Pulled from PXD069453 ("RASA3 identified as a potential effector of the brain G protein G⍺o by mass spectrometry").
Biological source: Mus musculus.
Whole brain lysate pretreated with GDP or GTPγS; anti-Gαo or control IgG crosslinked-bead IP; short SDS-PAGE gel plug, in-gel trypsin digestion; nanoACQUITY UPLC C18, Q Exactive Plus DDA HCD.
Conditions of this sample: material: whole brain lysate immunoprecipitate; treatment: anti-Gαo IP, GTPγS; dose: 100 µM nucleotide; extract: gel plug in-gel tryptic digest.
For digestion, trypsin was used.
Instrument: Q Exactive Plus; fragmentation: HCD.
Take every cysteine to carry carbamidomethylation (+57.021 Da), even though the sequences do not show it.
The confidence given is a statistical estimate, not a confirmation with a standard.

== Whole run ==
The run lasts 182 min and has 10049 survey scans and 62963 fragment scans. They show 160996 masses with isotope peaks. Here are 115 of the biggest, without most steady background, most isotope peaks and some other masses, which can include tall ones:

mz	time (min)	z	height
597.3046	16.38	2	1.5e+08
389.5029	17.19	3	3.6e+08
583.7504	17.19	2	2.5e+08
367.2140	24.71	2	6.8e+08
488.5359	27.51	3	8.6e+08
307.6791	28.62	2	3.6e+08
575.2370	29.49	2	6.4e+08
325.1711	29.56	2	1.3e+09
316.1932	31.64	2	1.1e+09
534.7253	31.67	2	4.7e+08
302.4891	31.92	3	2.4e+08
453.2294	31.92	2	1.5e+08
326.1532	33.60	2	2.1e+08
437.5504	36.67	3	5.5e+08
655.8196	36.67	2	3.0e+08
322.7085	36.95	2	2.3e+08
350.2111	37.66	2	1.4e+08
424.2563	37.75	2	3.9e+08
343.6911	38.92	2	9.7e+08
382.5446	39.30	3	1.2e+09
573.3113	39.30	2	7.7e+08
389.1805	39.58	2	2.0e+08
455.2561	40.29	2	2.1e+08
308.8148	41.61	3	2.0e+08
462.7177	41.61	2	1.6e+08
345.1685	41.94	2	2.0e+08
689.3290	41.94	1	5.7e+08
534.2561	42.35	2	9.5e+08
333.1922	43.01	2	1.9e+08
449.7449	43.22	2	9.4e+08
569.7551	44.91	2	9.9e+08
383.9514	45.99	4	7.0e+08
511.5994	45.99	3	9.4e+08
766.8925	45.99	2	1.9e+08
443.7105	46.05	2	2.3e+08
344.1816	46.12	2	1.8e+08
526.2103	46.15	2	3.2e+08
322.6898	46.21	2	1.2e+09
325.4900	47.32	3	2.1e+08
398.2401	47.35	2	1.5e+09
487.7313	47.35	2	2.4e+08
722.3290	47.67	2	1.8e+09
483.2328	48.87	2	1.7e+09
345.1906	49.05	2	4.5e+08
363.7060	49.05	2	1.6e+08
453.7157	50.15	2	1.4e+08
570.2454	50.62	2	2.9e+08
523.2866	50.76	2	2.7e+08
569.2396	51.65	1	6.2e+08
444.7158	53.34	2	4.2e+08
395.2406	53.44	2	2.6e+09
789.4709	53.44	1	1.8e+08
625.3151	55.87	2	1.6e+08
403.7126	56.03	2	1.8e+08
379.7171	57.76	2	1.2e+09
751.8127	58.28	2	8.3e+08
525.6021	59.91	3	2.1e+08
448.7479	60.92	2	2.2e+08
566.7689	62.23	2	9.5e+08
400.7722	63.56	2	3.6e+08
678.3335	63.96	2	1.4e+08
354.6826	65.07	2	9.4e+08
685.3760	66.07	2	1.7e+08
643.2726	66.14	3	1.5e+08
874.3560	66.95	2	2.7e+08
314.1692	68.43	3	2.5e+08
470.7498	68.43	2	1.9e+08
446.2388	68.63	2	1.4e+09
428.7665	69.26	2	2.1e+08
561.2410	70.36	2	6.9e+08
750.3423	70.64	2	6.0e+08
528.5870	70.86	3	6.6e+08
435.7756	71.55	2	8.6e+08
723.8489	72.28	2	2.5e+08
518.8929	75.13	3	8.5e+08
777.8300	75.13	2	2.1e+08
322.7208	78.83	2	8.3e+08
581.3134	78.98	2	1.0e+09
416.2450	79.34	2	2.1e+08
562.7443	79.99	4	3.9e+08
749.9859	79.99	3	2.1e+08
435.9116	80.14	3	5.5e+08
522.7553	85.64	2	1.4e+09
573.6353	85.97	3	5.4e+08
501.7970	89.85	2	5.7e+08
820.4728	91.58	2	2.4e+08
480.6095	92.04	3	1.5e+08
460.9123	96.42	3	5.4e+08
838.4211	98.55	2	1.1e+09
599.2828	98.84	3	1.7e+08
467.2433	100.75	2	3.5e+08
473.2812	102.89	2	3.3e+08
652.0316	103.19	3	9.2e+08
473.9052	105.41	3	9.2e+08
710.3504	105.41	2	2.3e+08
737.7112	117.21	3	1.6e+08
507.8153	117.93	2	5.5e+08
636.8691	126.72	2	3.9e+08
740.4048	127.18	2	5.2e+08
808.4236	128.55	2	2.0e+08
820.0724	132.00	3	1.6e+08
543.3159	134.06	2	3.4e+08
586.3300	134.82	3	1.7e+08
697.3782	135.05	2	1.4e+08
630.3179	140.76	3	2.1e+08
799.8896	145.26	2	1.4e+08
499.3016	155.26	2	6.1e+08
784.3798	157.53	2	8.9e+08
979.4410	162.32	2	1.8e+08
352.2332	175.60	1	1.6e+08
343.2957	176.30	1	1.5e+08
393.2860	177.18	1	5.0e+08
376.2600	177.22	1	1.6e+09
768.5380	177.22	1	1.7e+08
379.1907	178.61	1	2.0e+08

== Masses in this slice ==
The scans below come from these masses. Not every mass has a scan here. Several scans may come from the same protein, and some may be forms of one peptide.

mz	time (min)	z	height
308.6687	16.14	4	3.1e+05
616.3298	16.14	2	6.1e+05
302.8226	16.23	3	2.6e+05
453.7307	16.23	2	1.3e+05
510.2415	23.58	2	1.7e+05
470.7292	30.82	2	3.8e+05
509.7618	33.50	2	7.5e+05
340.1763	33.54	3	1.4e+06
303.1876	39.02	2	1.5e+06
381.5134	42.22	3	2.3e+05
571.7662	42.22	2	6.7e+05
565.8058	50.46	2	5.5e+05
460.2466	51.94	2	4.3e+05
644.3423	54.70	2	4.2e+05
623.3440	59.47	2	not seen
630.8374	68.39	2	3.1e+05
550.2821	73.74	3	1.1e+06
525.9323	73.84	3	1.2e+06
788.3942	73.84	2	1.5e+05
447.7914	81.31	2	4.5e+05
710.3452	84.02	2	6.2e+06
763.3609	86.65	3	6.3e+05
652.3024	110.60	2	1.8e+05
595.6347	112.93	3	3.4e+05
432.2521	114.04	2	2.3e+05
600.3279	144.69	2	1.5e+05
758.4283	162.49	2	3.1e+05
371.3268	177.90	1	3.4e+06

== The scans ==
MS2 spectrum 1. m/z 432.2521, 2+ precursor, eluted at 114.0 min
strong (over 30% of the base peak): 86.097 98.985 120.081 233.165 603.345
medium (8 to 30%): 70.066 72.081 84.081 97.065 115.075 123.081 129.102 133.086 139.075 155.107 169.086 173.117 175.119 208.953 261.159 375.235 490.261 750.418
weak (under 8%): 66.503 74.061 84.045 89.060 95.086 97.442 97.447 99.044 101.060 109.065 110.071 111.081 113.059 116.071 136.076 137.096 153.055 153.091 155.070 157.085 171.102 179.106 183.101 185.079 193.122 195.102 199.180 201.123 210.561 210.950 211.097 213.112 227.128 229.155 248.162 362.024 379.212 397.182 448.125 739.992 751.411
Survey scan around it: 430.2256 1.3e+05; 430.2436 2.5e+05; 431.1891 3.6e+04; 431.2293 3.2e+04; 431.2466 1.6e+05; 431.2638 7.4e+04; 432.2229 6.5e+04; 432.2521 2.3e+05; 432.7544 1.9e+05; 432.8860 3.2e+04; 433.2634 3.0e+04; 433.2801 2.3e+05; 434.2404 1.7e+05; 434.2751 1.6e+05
Best hit: LFLDSLR
Certainty: firm
Source protein: Neurofibromin (Nf1, Q04690) (or a close relative)
Assignments: 86.097 = immonium L/I, 120.081 = immonium F, 175.119 = y1, 201.123 = internal-SL, 233.165 = a2, 261.159 = b2, 375.235 = y3, 490.261 = y4, 603.345 = y5, 750.418 = y6

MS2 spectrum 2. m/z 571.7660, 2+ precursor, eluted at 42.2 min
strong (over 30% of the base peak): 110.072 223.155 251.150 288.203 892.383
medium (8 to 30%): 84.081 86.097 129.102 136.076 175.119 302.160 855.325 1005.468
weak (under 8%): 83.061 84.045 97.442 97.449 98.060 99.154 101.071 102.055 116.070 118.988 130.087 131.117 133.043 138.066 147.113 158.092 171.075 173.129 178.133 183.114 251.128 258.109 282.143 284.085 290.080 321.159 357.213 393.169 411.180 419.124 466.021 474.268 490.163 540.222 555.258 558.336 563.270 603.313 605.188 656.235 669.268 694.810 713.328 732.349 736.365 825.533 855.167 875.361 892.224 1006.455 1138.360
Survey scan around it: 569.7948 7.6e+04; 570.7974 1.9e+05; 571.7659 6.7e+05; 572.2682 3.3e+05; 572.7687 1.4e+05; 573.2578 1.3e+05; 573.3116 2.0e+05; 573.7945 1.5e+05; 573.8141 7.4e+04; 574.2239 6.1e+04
Best hit: HLCEEADIR
Certainty: firm
Source protein: Neurofibromin (Nf1, Q04690)
Assignments: 84.045 = immonium E-H2O, 86.097 = immonium L/I, 102.055 = immonium E, 110.072 = immonium H, 133.043 = immonium C(cam), 158.092 = y1-NH3, 175.119 = y1, 223.155 = a2, 251.150 = b2, 288.203 = y2, 290.080 = internal-CE, 302.160 = y5++, 393.169 = b3-H2O, 411.180 = b3, 419.124 = internal-CEE, 474.268 = y4, 490.163 = internal-CEEA, 540.222 = b4, 603.313 = y5, 669.268 = b5, 732.349 = y6, 855.325 = b7, 875.361 = y7-NH3, 892.383 = y7, 1005.468 = y8

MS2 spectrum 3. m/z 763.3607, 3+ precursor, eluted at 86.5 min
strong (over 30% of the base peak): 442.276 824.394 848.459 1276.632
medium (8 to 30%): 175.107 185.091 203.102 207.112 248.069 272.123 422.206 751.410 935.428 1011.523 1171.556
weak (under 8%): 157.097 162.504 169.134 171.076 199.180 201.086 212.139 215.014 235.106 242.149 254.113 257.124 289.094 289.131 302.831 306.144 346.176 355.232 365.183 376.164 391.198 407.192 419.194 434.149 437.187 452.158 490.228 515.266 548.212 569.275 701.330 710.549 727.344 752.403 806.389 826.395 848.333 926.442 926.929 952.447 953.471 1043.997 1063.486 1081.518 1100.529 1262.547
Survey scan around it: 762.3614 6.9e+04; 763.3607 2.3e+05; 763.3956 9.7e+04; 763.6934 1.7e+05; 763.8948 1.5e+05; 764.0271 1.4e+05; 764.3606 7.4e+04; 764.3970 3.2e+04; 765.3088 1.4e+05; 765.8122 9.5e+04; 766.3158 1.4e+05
Best hit: TTSFAESCKPVQQPSAFGSMK
Certainty: firm
Source protein: Glycogen synthase kinase-3 beta (Gsk3b, Q9WV60)
Assignments: 175.107 = a2, 185.091 = b2-H2O, 201.086 = internal-AE, 203.102 = b2, 207.112 = internal-SF-CO, 235.106 = internal-SF, 248.069 = internal-SC, 257.124 = internal-QQ, 272.123 = b3-H2O, 289.131 = internal-CK, 306.144 = internal-SFA, 365.183 = y3, 376.164 = internal-SCK, 407.192 = internal-TSFA, 419.194 = b4-H2O, 422.206 = y4, 490.228 = b5-H2O, 569.275 = y5, 727.344 = y7, 806.389 = y8-H2O, 824.394 = y8, 826.395 = y15++, 926.442 = y17++, 935.428 = y9-NH3, 952.447 = y9, 1063.486 = y10-NH3, 1276.632 = y12
Likely also present: LLQCYPPPDPAVR (2+, m/z 763.40): 355.232 = b3, 442.276 = y4, 515.266 = b4, 751.410 = y7, 848.459 = y8, 1011.523 = y9, 1171.556 = y10

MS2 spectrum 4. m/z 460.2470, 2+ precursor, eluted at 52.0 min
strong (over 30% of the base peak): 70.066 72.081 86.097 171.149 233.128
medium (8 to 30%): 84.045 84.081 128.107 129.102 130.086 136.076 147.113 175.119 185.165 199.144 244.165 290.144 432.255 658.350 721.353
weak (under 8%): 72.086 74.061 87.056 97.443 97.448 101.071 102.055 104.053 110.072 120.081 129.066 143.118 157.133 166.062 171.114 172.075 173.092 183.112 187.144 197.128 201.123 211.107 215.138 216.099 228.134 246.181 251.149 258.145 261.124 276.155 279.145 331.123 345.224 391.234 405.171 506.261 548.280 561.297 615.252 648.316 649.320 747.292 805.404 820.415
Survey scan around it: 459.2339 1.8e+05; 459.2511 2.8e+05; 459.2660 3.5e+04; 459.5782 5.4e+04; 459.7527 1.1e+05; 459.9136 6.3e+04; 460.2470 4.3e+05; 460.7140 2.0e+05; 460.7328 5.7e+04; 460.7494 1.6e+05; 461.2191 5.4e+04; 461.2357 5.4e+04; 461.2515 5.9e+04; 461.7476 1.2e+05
Best hit: VVSQDFPK
Certainty: firm
Source protein: Glutamate receptor 1 (Gria1, P23818)
Assignments: 70.066 = immonium P, 72.081 = immonium V, 84.045 = immonium Q-NH3, 84.081 = immonium K-NH3, 101.071 = immonium Q, 120.081 = immonium F, 129.102 = y1-H2O, 130.086 = y1-NH3, 147.113 = y1, 171.149 = a2, 199.144 = b2, 244.165 = y2, 331.123 = internal-SQD, 391.234 = y3, 506.261 = y4, 721.353 = y6, 820.415 = y7

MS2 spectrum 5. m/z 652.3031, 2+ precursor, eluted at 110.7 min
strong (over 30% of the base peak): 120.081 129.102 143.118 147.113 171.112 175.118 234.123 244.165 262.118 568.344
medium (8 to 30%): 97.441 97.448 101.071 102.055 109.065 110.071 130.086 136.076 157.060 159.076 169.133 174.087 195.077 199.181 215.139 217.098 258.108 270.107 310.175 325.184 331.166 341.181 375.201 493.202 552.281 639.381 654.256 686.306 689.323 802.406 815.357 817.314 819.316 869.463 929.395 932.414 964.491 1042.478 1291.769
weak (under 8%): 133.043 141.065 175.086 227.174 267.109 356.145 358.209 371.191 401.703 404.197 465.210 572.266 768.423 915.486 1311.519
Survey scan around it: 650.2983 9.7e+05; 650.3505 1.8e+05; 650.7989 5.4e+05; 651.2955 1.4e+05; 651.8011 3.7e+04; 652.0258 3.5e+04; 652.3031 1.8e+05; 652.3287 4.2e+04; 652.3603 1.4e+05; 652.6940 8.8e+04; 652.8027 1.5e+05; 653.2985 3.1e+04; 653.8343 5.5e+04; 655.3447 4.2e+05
Best hit: NFLNENFDYK
Certainty: firm
Source protein: Dedicator of cytokinesis protein 4 (Dock4, P59764)
Assignments: 102.055 = immonium E, 120.081 = immonium F, 129.102 = y1-H2O, 130.086 = y1-NH3, 136.076 = immonium Y, 147.113 = y1, 234.123 = a2, 262.118 = b2, 310.175 = y2, 375.201 = b3, 465.210 = y7++, 572.266 = y4, 686.306 = y5, 815.357 = y6, 929.395 = y7, 1042.478 = y8

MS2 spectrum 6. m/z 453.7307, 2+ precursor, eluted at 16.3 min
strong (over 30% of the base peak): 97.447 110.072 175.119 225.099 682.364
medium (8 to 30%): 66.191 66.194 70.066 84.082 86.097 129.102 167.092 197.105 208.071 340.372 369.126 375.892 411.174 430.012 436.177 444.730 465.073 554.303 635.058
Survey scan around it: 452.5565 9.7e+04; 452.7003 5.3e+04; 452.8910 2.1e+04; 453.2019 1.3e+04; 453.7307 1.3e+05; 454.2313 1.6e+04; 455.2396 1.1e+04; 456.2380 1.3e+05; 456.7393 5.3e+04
Best hit: SHQELHR
Certainty: good
Source protein: Actin-associated protein FAM107A (Fam107a, Q78TU8)
Assignments: 86.097 = immonium L/I, 110.072 = immonium H, 175.119 = y1, 197.105 = a2, 225.099 = b2, 444.730 = parent-H2O++, 554.303 = y4, 682.364 = y5

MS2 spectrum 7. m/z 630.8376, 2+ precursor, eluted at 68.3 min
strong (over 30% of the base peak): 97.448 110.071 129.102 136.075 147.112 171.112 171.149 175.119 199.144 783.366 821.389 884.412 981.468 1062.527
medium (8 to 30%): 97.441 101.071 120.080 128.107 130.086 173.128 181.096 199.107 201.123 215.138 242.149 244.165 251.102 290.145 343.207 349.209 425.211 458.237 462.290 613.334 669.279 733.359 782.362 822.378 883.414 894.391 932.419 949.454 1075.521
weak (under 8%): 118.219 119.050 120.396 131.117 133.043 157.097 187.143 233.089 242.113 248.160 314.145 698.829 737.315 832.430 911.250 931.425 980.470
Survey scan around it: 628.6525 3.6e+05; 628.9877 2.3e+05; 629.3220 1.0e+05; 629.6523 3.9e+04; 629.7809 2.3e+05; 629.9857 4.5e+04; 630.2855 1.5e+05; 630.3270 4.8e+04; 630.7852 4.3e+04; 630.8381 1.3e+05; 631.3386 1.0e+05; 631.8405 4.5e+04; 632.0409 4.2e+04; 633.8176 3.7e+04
Best hit: VVLQDEDITTK
Certainty: firm
Source protein: Plexin-A2 (Plxna2, P70207)
Assignments: 101.071 = immonium Q, 129.102 = y1-H2O, 130.086 = y1-NH3, 147.112 = y1, 171.149 = a2, 199.144 = b2, 248.160 = y2, 349.209 = y3, 462.290 = y4, 782.362 = b7-NH3, 821.389 = y7, 931.425 = y8-H2O, 932.419 = y8-NH3, 949.454 = y8, 1062.527 = y9

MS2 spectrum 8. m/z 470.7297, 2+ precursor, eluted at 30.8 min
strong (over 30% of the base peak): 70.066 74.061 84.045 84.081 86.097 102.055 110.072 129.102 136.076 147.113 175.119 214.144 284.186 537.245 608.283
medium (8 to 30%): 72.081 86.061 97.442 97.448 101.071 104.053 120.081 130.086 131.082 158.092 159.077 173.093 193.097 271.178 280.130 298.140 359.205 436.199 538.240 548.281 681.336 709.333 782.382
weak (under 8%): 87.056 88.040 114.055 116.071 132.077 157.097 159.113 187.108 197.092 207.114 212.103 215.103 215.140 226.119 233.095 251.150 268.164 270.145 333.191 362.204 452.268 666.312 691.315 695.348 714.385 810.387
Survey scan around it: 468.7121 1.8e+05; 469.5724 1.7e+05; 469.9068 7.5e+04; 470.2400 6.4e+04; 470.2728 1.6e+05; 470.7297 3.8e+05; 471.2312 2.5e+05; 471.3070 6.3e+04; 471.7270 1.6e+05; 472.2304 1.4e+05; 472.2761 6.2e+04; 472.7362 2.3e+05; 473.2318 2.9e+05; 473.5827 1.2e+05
Best hit: SASFSQGTR
Certainty: good
Source protein: GRB2-associated-binding protein 2 (Gab2, Q9Z1S8)
Assignments: 74.061 = immonium T, 84.045 = immonium Q-NH3, 101.071 = immonium Q, 120.081 = immonium F, 131.082 = a2, 158.092 = y1-NH3, 159.077 = b2, 175.119 = y1, 333.191 = y3, 548.281 = y5, 695.348 = y6, 782.382 = y7

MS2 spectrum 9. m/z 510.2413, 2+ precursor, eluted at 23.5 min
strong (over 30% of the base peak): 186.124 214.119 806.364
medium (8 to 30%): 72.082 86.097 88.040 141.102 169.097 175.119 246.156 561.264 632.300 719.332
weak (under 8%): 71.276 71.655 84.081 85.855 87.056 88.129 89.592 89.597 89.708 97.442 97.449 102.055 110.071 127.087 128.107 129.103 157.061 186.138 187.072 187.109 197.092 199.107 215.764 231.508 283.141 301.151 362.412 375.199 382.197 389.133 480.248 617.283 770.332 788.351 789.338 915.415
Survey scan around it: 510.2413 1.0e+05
Best hit: NVSSAGEEAR
Certainty: firm
Source protein: Catenin delta-2 (Ctnnd2, O35927)
Assignments: 72.082 = immonium V, 87.056 = a1, 102.055 = immonium E, 169.097 = internal-VS-H2O, 175.119 = y1, 186.124 = a2, 187.072 = internal-GE, 187.109 = internal-VS, 197.092 = b2-NH3, 214.119 = b2, 246.156 = y2, 283.141 = b3-H2O, 301.151 = b3, 375.199 = y3, 561.264 = y5, 632.300 = y6, 719.332 = y7, 788.351 = y8-H2O, 789.338 = y8-NH3, 806.364 = y8

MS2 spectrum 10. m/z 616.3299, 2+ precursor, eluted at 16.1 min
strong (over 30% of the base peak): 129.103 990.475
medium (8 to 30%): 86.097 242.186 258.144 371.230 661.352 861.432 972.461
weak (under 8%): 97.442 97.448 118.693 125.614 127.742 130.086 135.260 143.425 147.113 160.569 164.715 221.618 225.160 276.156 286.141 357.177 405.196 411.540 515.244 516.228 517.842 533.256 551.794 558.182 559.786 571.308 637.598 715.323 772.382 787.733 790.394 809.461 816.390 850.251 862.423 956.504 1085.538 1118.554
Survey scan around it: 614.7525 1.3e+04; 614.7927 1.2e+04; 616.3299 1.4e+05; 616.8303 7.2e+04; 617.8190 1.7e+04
Best hit: LKEAEKQEEK
Certainty: firm
Source protein: SLIT-ROBO Rho GTPase-activating protein 2 (Srgap2, Q91Z67) (or a close relative)
Assignments: 86.097 = immonium L/I, 129.103 = y1-H2O, 130.086 = y1-NH3, 147.113 = y1, 225.160 = b2-NH3, 242.186 = b2, 258.144 = y2-H2O, 276.156 = y2, 371.230 = b3, 405.196 = y3, 515.244 = y4-H2O, 516.228 = y4-NH3, 533.256 = y4, 559.786 = y9++, 571.308 = b5, 661.352 = y5, 772.382 = y6-H2O, 790.394 = y6, 861.432 = y7, 956.504 = b8, 972.461 = y8-H2O, 990.475 = y8, 1085.538 = b9

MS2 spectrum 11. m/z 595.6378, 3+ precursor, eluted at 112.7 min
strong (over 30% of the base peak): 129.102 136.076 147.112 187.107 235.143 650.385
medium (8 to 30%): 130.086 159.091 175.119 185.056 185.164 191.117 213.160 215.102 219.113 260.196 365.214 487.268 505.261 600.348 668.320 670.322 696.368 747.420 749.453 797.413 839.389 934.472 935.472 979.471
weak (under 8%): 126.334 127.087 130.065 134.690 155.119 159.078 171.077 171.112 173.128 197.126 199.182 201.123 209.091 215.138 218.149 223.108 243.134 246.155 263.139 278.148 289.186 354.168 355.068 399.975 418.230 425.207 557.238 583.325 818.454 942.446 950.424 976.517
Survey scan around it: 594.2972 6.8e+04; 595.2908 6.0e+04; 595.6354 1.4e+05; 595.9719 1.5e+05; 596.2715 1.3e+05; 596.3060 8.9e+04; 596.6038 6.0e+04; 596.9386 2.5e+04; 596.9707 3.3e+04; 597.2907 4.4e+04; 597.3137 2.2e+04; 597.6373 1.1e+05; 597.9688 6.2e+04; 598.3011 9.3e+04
Best hit: [Delta:H(2)C(2)]-KFNALFAQGNYSEAAK
Certainty: good
Source protein: Clathrin heavy chain 1 (Cltc, Q68FD5)
Assignments: 129.102 = y1-H2O, 130.086 = y1-NH3, 136.076 = immonium Y, 147.112 = y1, 155.119 = b1, 201.123 = y2-NH3, 218.149 = y2, 289.186 = y3, 418.230 = y4, 487.268 = b4, 505.261 = y5, 583.325 = b5-NH3, 600.348 = b5, 668.320 = y6, 747.420 = b6, 818.454 = b7, 839.389 = y8, 950.424 = y9-NH3

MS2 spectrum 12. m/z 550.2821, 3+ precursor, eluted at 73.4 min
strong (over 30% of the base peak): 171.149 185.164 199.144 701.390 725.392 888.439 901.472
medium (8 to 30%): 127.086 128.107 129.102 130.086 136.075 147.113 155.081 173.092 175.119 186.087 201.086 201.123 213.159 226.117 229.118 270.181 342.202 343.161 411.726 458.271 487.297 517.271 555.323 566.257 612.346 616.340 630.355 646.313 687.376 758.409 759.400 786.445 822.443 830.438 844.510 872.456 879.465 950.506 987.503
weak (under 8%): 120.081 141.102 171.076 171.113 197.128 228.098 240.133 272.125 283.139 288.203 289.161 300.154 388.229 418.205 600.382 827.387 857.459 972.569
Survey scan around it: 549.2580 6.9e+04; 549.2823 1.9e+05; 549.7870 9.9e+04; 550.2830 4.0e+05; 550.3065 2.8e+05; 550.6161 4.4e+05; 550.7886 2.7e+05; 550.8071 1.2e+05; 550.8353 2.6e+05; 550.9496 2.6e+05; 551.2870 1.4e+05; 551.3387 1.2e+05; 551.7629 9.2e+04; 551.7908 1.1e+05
Best hit: EGAEKMVREAEQLR as its M+3 isotope
Certainty: tentative
Source protein: Exocyst complex component 3 (Exoc3, Q6KAR6), if the peptide is right
Assignments: 175.119 = y1, 288.203 = y2, 616.340 = y5, 630.355 = y10++

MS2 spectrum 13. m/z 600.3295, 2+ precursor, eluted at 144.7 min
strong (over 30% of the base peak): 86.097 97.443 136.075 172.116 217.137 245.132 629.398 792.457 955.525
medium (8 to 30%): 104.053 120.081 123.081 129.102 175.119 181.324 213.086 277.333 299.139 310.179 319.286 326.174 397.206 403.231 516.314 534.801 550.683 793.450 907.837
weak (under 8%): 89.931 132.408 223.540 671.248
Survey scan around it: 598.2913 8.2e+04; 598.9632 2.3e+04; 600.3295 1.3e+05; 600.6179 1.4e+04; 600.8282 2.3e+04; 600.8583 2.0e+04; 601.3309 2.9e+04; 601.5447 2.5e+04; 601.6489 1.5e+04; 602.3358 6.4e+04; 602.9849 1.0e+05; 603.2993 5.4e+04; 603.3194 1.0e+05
Best hit: MIYYLLLDR
Certainty: firm
Source protein: Serine/threonine-protein kinase BRSK1 (Brsk1, Q5RJI5)
Assignments: 86.097 = immonium L/I, 104.053 = immonium M, 136.075 = immonium Y, 175.119 = y1, 217.137 = a2, 245.132 = b2, 403.231 = y3, 516.314 = y4, 629.398 = y5, 792.457 = y6, 955.525 = y7

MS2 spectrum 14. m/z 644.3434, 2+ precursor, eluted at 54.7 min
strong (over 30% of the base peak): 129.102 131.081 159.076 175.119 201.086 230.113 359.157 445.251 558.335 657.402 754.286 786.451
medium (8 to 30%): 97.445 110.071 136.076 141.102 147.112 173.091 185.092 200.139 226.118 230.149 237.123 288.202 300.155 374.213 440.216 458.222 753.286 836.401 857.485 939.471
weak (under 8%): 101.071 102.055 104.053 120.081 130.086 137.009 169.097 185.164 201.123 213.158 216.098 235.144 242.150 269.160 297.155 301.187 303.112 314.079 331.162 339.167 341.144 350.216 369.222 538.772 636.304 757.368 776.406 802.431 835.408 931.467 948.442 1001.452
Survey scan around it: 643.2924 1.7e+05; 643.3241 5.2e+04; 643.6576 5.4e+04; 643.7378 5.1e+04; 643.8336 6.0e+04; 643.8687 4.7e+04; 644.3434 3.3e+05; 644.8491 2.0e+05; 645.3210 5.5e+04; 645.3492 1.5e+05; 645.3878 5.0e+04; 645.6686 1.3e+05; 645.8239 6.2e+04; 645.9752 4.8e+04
Best hit: no peptide assigned

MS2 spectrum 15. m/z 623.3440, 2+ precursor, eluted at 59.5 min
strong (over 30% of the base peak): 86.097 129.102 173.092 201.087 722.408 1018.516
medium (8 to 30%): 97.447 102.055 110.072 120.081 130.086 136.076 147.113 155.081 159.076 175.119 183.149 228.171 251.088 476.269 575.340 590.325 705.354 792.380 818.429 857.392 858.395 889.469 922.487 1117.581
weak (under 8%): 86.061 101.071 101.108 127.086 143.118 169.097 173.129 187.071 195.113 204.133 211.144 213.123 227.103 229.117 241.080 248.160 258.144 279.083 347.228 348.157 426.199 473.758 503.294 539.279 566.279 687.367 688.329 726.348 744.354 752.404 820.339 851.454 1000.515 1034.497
Best hit: KVEALDSLQSR
Certainty: firm
Source protein: Mitofusin-2 (Mfn2, Q80U63)
Assignments: 86.097 = immonium L/I, 101.071 = immonium Q, 101.108 = a1, 102.055 = immonium E, 175.119 = y1, 211.144 = b2-NH3, 228.171 = b2, 503.294 = y4, 590.325 = y5, 688.329 = y6-NH3, 705.354 = y6, 818.429 = y7, 889.469 = y8, 1000.515 = y9-H2O, 1018.516 = y9, 1117.581 = y10

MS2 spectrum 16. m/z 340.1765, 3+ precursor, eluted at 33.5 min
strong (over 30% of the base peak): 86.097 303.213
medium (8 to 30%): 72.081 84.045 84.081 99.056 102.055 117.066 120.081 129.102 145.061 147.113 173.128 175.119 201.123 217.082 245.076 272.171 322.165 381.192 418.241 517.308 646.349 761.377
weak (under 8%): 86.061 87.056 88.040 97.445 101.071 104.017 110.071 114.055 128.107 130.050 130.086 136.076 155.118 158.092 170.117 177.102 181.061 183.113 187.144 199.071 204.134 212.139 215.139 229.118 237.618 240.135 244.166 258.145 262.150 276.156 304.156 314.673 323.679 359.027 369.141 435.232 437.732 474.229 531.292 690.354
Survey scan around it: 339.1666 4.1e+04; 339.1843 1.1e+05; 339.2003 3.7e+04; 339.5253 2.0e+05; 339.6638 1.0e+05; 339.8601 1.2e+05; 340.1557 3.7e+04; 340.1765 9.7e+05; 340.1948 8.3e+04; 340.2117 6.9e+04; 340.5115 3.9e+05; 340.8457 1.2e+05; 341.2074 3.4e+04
Best hit: GSIDEVDKR
Certainty: firm
Source protein: 26S proteasome non-ATPase regulatory subunit 13 (Psmd13, Q9WVJ2)
Assignments: 72.081 = immonium V, 84.045 = immonium E-H2O, 84.081 = immonium K-NH3, 86.097 = immonium L/I, 88.040 = immonium D, 102.055 = immonium E, 117.066 = a2, 145.061 = b2, 158.092 = y1-NH3, 173.128 = internal-SI-CO, 175.119 = y1, 183.113 = internal-SI-H2O, 201.123 = internal-SI, 217.082 = internal-DE-CO, 229.118 = internal-ID, 240.135 = b3-H2O, 245.076 = internal-DE, 258.145 = b3, 303.213 = y2, 314.673 = y5-H2O++, 323.679 = y5++, 381.192 = y6++, 418.241 = y3, 437.732 = y7++, 517.308 = y4, 646.349 = y5, 761.377 = y6

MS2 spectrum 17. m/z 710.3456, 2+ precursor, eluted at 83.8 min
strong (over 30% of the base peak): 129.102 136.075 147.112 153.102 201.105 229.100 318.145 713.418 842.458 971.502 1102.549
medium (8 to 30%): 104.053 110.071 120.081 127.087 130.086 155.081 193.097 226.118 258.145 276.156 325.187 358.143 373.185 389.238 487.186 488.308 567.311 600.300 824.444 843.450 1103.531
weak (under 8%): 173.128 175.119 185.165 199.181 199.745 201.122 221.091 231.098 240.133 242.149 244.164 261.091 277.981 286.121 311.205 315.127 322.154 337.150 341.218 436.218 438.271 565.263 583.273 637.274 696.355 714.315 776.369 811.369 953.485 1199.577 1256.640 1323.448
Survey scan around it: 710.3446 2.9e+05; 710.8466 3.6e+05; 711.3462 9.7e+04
Best hit: YGPMEEPQVIEK
Certainty: firm
Source protein: Phospholipid hydroperoxide glutathione peroxidase GPX4 (Gpx4, O70325)
Assignments: 104.053 = immonium M, 127.087 = internal-GP-CO, 129.102 = y1-H2O, 130.086 = y1-NH3, 136.075 = immonium Y, 147.112 = y1, 155.081 = internal-GP, 193.097 = a2, 201.105 = internal-PM-CO, 221.091 = b2, 226.118 = internal-PQ, 229.100 = internal-PM, 258.145 = y2-H2O, 261.091 = internal-ME, 276.156 = y2, 286.121 = internal-GPM, 318.145 = b3, 325.187 = internal-PQV, 341.218 = internal-QVI, 358.143 = internal-PME, 389.238 = y3, 438.271 = internal-PQVI, 487.186 = internal-PMEE, 488.308 = y4, 567.311 = internal-PQVIE, 600.300 = y10++, 713.418 = y6, 824.444 = y7-H2O, 842.458 = y7, 953.485 = y8-H2O, 971.502 = y8, 1102.549 = y9

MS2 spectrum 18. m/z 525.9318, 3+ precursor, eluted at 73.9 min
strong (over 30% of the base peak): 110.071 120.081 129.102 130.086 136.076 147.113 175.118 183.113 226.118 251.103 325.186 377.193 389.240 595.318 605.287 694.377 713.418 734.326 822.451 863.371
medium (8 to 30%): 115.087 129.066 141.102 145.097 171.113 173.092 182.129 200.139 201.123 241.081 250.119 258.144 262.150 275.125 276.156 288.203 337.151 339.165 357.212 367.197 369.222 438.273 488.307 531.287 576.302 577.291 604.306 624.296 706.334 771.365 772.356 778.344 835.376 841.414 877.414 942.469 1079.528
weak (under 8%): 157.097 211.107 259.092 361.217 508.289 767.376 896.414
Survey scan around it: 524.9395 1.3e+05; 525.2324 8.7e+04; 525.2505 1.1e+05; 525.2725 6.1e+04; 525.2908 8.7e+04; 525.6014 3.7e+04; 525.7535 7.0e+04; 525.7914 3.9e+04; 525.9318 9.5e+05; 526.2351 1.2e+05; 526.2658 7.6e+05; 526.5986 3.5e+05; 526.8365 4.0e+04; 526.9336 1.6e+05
Relative to scan 17, this peptide measures about 156.10 Da heavier. The peaks in common include that scan's y1, y2, y3, y4 and y6. Shifted by that mass: scan 17's b2 to 377.193 (b3 here).
Best hit: RYGPMEEPQVIEK
Certainty: firm
Source protein: Phospholipid hydroperoxide glutathione peroxidase GPX4 (Gpx4, O70325)
Assignments: 129.102 = y1-H2O, 130.086 = y1-NH3, 136.076 = immonium Y, 147.113 = y1, 258.144 = y2-H2O, 276.156 = y2, 325.186 = internal-PQV, 357.212 = y6++, 377.193 = b3, 389.240 = y3, 438.273 = internal-PQVI, 488.307 = y4, 577.291 = a5, 605.287 = b5, 706.334 = b12-H2O++, 713.418 = y6, 734.326 = b6, 835.376 = a7, 863.371 = b7

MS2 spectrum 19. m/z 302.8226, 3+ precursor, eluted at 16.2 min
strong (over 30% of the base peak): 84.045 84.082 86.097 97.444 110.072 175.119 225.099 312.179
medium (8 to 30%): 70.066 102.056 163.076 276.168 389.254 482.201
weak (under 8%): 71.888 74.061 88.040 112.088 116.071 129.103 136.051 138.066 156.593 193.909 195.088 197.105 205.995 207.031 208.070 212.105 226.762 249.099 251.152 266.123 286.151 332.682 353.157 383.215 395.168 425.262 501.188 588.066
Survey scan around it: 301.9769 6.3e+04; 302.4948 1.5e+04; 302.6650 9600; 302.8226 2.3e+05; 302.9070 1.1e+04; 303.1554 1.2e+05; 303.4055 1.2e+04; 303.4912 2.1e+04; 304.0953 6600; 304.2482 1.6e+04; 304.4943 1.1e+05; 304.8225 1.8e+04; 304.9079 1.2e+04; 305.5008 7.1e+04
Best hit: SHQELHR
Certainty: firm
Source protein: Actin-associated protein FAM107A (Fam107a, Q78TU8)
Assignments: 84.045 = immonium E-H2O, 86.097 = immonium L/I, 102.056 = immonium E, 110.072 = immonium H, 112.088 = immonium R-NH3, 156.593 = y2++, 175.119 = y1, 197.105 = a2, 225.099 = b2, 251.152 = internal-LH, 266.123 = internal-HQ, 312.179 = y2, 332.682 = y5-H2O++, 353.157 = b3, 395.168 = internal-HQE, 425.262 = y3, 482.201 = b4

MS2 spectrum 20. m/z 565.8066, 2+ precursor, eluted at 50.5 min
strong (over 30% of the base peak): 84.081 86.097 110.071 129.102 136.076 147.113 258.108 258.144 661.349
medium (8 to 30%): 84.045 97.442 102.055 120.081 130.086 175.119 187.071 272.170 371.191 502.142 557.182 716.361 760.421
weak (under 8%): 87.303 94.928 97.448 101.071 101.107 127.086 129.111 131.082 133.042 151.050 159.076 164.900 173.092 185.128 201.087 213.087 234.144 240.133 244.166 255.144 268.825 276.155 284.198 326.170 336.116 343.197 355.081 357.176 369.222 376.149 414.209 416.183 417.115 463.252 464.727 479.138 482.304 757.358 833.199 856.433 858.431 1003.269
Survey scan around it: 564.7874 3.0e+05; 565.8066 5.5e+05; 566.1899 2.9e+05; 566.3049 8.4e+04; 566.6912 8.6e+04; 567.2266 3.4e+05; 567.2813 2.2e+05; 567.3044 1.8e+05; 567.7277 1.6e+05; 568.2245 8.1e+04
Best hit: GEALVPTTQSK
Certainty: firm
Source protein: WD repeat and FYVE domain-containing protein 3 (Wdfy3, Q6VNB8)
Assignments: 84.045 = immonium E-H2O, 84.081 = immonium K-NH3, 86.097 = immonium L/I, 101.071 = immonium Q, 101.107 = immonium K, 102.055 = immonium E, 129.102 = y1-H2O, 130.086 = y1-NH3, 147.113 = y1, 159.076 = a2, 187.071 = b2, 234.144 = y2, 258.108 = b3, 284.198 = internal-ALV, 343.197 = a4, 371.191 = b4, 463.252 = y4, 661.349 = y6, 760.421 = y7

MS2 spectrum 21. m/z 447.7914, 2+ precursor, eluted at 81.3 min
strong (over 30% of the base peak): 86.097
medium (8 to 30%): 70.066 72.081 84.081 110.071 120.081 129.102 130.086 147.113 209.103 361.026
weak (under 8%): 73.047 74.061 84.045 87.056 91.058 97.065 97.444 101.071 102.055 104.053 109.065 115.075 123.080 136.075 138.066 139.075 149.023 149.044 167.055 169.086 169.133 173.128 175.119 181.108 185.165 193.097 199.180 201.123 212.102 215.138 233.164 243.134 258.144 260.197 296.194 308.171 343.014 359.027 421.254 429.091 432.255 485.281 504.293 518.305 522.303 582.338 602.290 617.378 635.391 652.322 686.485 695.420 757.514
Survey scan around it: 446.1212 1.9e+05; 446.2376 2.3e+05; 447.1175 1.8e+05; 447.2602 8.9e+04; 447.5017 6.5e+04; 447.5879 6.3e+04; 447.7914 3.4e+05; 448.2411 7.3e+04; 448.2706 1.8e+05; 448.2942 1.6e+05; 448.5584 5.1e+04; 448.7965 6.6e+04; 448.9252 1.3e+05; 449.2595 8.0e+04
Best hit: HAVLTLLK
Certainty: firm
Source protein: Tuberin (Tsc2, Q61037)
Assignments: 72.081 = immonium V, 74.061 = immonium T, 84.081 = immonium K-NH3, 86.097 = immonium L/I, 110.071 = immonium H, 129.102 = y1-H2O, 130.086 = y1-NH3, 147.113 = y1, 181.108 = a2, 209.103 = b2, 215.138 = internal-LT, 260.197 = y2, 308.171 = b3, 421.254 = b4, 504.293 = b5-H2O, 522.303 = b5, 617.378 = b6-H2O, 635.391 = b6, 686.485 = y6, 757.514 = y7

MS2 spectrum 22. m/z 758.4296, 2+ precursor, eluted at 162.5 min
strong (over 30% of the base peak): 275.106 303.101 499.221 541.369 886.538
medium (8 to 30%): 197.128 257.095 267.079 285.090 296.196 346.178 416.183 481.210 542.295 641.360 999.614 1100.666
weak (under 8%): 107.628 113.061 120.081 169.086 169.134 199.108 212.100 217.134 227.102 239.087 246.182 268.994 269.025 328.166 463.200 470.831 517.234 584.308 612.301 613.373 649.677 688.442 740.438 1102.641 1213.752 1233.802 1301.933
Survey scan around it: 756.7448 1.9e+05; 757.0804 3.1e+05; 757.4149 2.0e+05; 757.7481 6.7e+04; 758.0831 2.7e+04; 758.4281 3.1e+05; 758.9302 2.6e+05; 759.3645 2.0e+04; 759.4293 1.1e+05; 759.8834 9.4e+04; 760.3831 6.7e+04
Best hit: [Delta:H(2)C(2)]-EM[Oxidation]LTLPTFPVVVK
Certainty: good
Source protein: Synapsin-2 (Syn2, Q64332)
Assignments: 120.081 = immonium F, 169.134 = internal-PV-CO, 197.128 = internal-PV, 199.108 = internal-PT, 246.182 = y2, 275.106 = a2, 285.090 = b2-H2O, 296.196 = internal-PVV, 303.101 = b2, 328.166 = internal-PTF-H2O, 346.178 = internal-PTF, 416.183 = b3, 499.221 = b4-H2O, 517.234 = b4, 541.369 = y5, 542.295 = internal-PTFPV, 612.301 = b5-H2O, 641.360 = internal-PTFPVV, 688.442 = y6, 886.538 = y8, 999.614 = y9, 1100.666 = y10, 1213.752 = y11

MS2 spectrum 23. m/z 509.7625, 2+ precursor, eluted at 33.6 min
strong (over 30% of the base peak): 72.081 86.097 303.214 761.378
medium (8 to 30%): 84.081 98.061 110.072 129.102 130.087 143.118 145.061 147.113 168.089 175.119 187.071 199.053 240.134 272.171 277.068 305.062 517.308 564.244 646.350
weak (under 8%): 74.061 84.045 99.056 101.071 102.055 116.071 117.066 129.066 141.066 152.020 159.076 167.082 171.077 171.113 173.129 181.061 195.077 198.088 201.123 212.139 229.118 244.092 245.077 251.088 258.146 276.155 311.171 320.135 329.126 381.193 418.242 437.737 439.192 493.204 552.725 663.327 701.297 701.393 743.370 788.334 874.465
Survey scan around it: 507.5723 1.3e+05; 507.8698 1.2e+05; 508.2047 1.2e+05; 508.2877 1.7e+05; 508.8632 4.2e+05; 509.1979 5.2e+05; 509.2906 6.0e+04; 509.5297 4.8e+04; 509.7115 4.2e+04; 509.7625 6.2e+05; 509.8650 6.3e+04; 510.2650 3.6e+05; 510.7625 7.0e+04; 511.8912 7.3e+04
The same neutral mass as scan 16, at another charge and at about the same time. Shared peaks include that scan's y1, y2, y3, y4, y5, y6, y6++ and y7++.
Best hit: GSIDEVDKR
Certainty: firm
Source protein: 26S proteasome non-ATPase regulatory subunit 13 (Psmd13, Q9WVJ2)
Assignments: 72.081 = immonium V, 84.045 = immonium E-H2O, 84.081 = immonium K-NH3, 86.097 = immonium L/I, 102.055 = immonium E, 117.066 = a2, 145.061 = b2, 173.129 = internal-SI-CO, 175.119 = y1, 201.123 = internal-SI, 229.118 = internal-ID, 240.134 = b3-H2O, 245.077 = internal-DE, 258.146 = b3, 303.214 = y2, 381.193 = y6++, 418.242 = y3, 437.737 = y7++, 517.308 = y4, 646.350 = y5, 743.370 = y6-H2O, 761.378 = y6, 874.465 = y7

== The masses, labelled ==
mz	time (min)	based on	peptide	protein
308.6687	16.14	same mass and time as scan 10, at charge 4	LKEAEKQEEK	Srgap2 (or a close relative)
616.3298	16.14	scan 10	LKEAEKQEEK	Srgap2 (or a close relative)
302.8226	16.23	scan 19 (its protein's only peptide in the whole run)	SHQELHR	Fam107a (rests on one peptide)
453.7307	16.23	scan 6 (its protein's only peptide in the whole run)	SHQELHR	Fam107a (rests on one peptide)
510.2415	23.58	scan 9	NVSSAGEEAR	Ctnnd2
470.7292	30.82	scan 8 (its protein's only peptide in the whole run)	SASFSQGTR	Gab2 (rests on one peptide)
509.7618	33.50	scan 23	GSIDEVDKR	Psmd13
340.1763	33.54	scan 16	GSIDEVDKR	Psmd13
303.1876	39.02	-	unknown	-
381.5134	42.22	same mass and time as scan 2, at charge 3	HLCEEADIR	Nf1
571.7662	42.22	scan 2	HLCEEADIR	Nf1
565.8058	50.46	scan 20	GEALVPTTQSK	Wdfy3
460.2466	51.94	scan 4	VVSQDFPK	Gria1
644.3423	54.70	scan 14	unknown	-
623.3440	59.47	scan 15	KVEALDSLQSR	Mfn2
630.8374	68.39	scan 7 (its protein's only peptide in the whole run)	VVLQDEDITTK	Plxna2 (rests on one peptide)
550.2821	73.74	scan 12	EGAEKMVREAEQLR as its M+3 isotope (only a guess)	Exoc3, if the peptide is right
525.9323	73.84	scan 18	RYGPMEEPQVIEK	Gpx4
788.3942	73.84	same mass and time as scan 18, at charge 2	RYGPMEEPQVIEK	Gpx4
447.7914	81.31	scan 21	HAVLTLLK	Tsc2
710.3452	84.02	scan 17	YGPMEEPQVIEK	Gpx4
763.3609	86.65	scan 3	TTSFAESCKPVQQPSAFGSMK	Gsk3b
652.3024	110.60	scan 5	NFLNENFDYK	Dock4
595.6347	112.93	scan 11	[Delta:H(2)C(2)]-KFNALFAQGNYSEAAK	Cltc
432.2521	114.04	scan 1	LFLDSLR	Nf1 (or a close relative)
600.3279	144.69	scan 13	MIYYLLLDR	Brsk1
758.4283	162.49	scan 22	[Delta:H(2)C(2)]-EM[Oxidation]LTLPTFPVVVK	Syn2
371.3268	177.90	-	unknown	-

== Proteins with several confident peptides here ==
- Scans 1 and 2: 2 peptides of Neurofibromin (Nf1, Q04690). These scans cover residues 298-304 and 714-722 of its 2841 residues. 1 of the peptides could also come from a close relative.
- Scans 17 and 18: 2 peptides of Phospholipid hydroperoxide glutathione peroxidase GPX4 (Gpx4, O70325). These scans cover residues 179-191 of its 197 residues.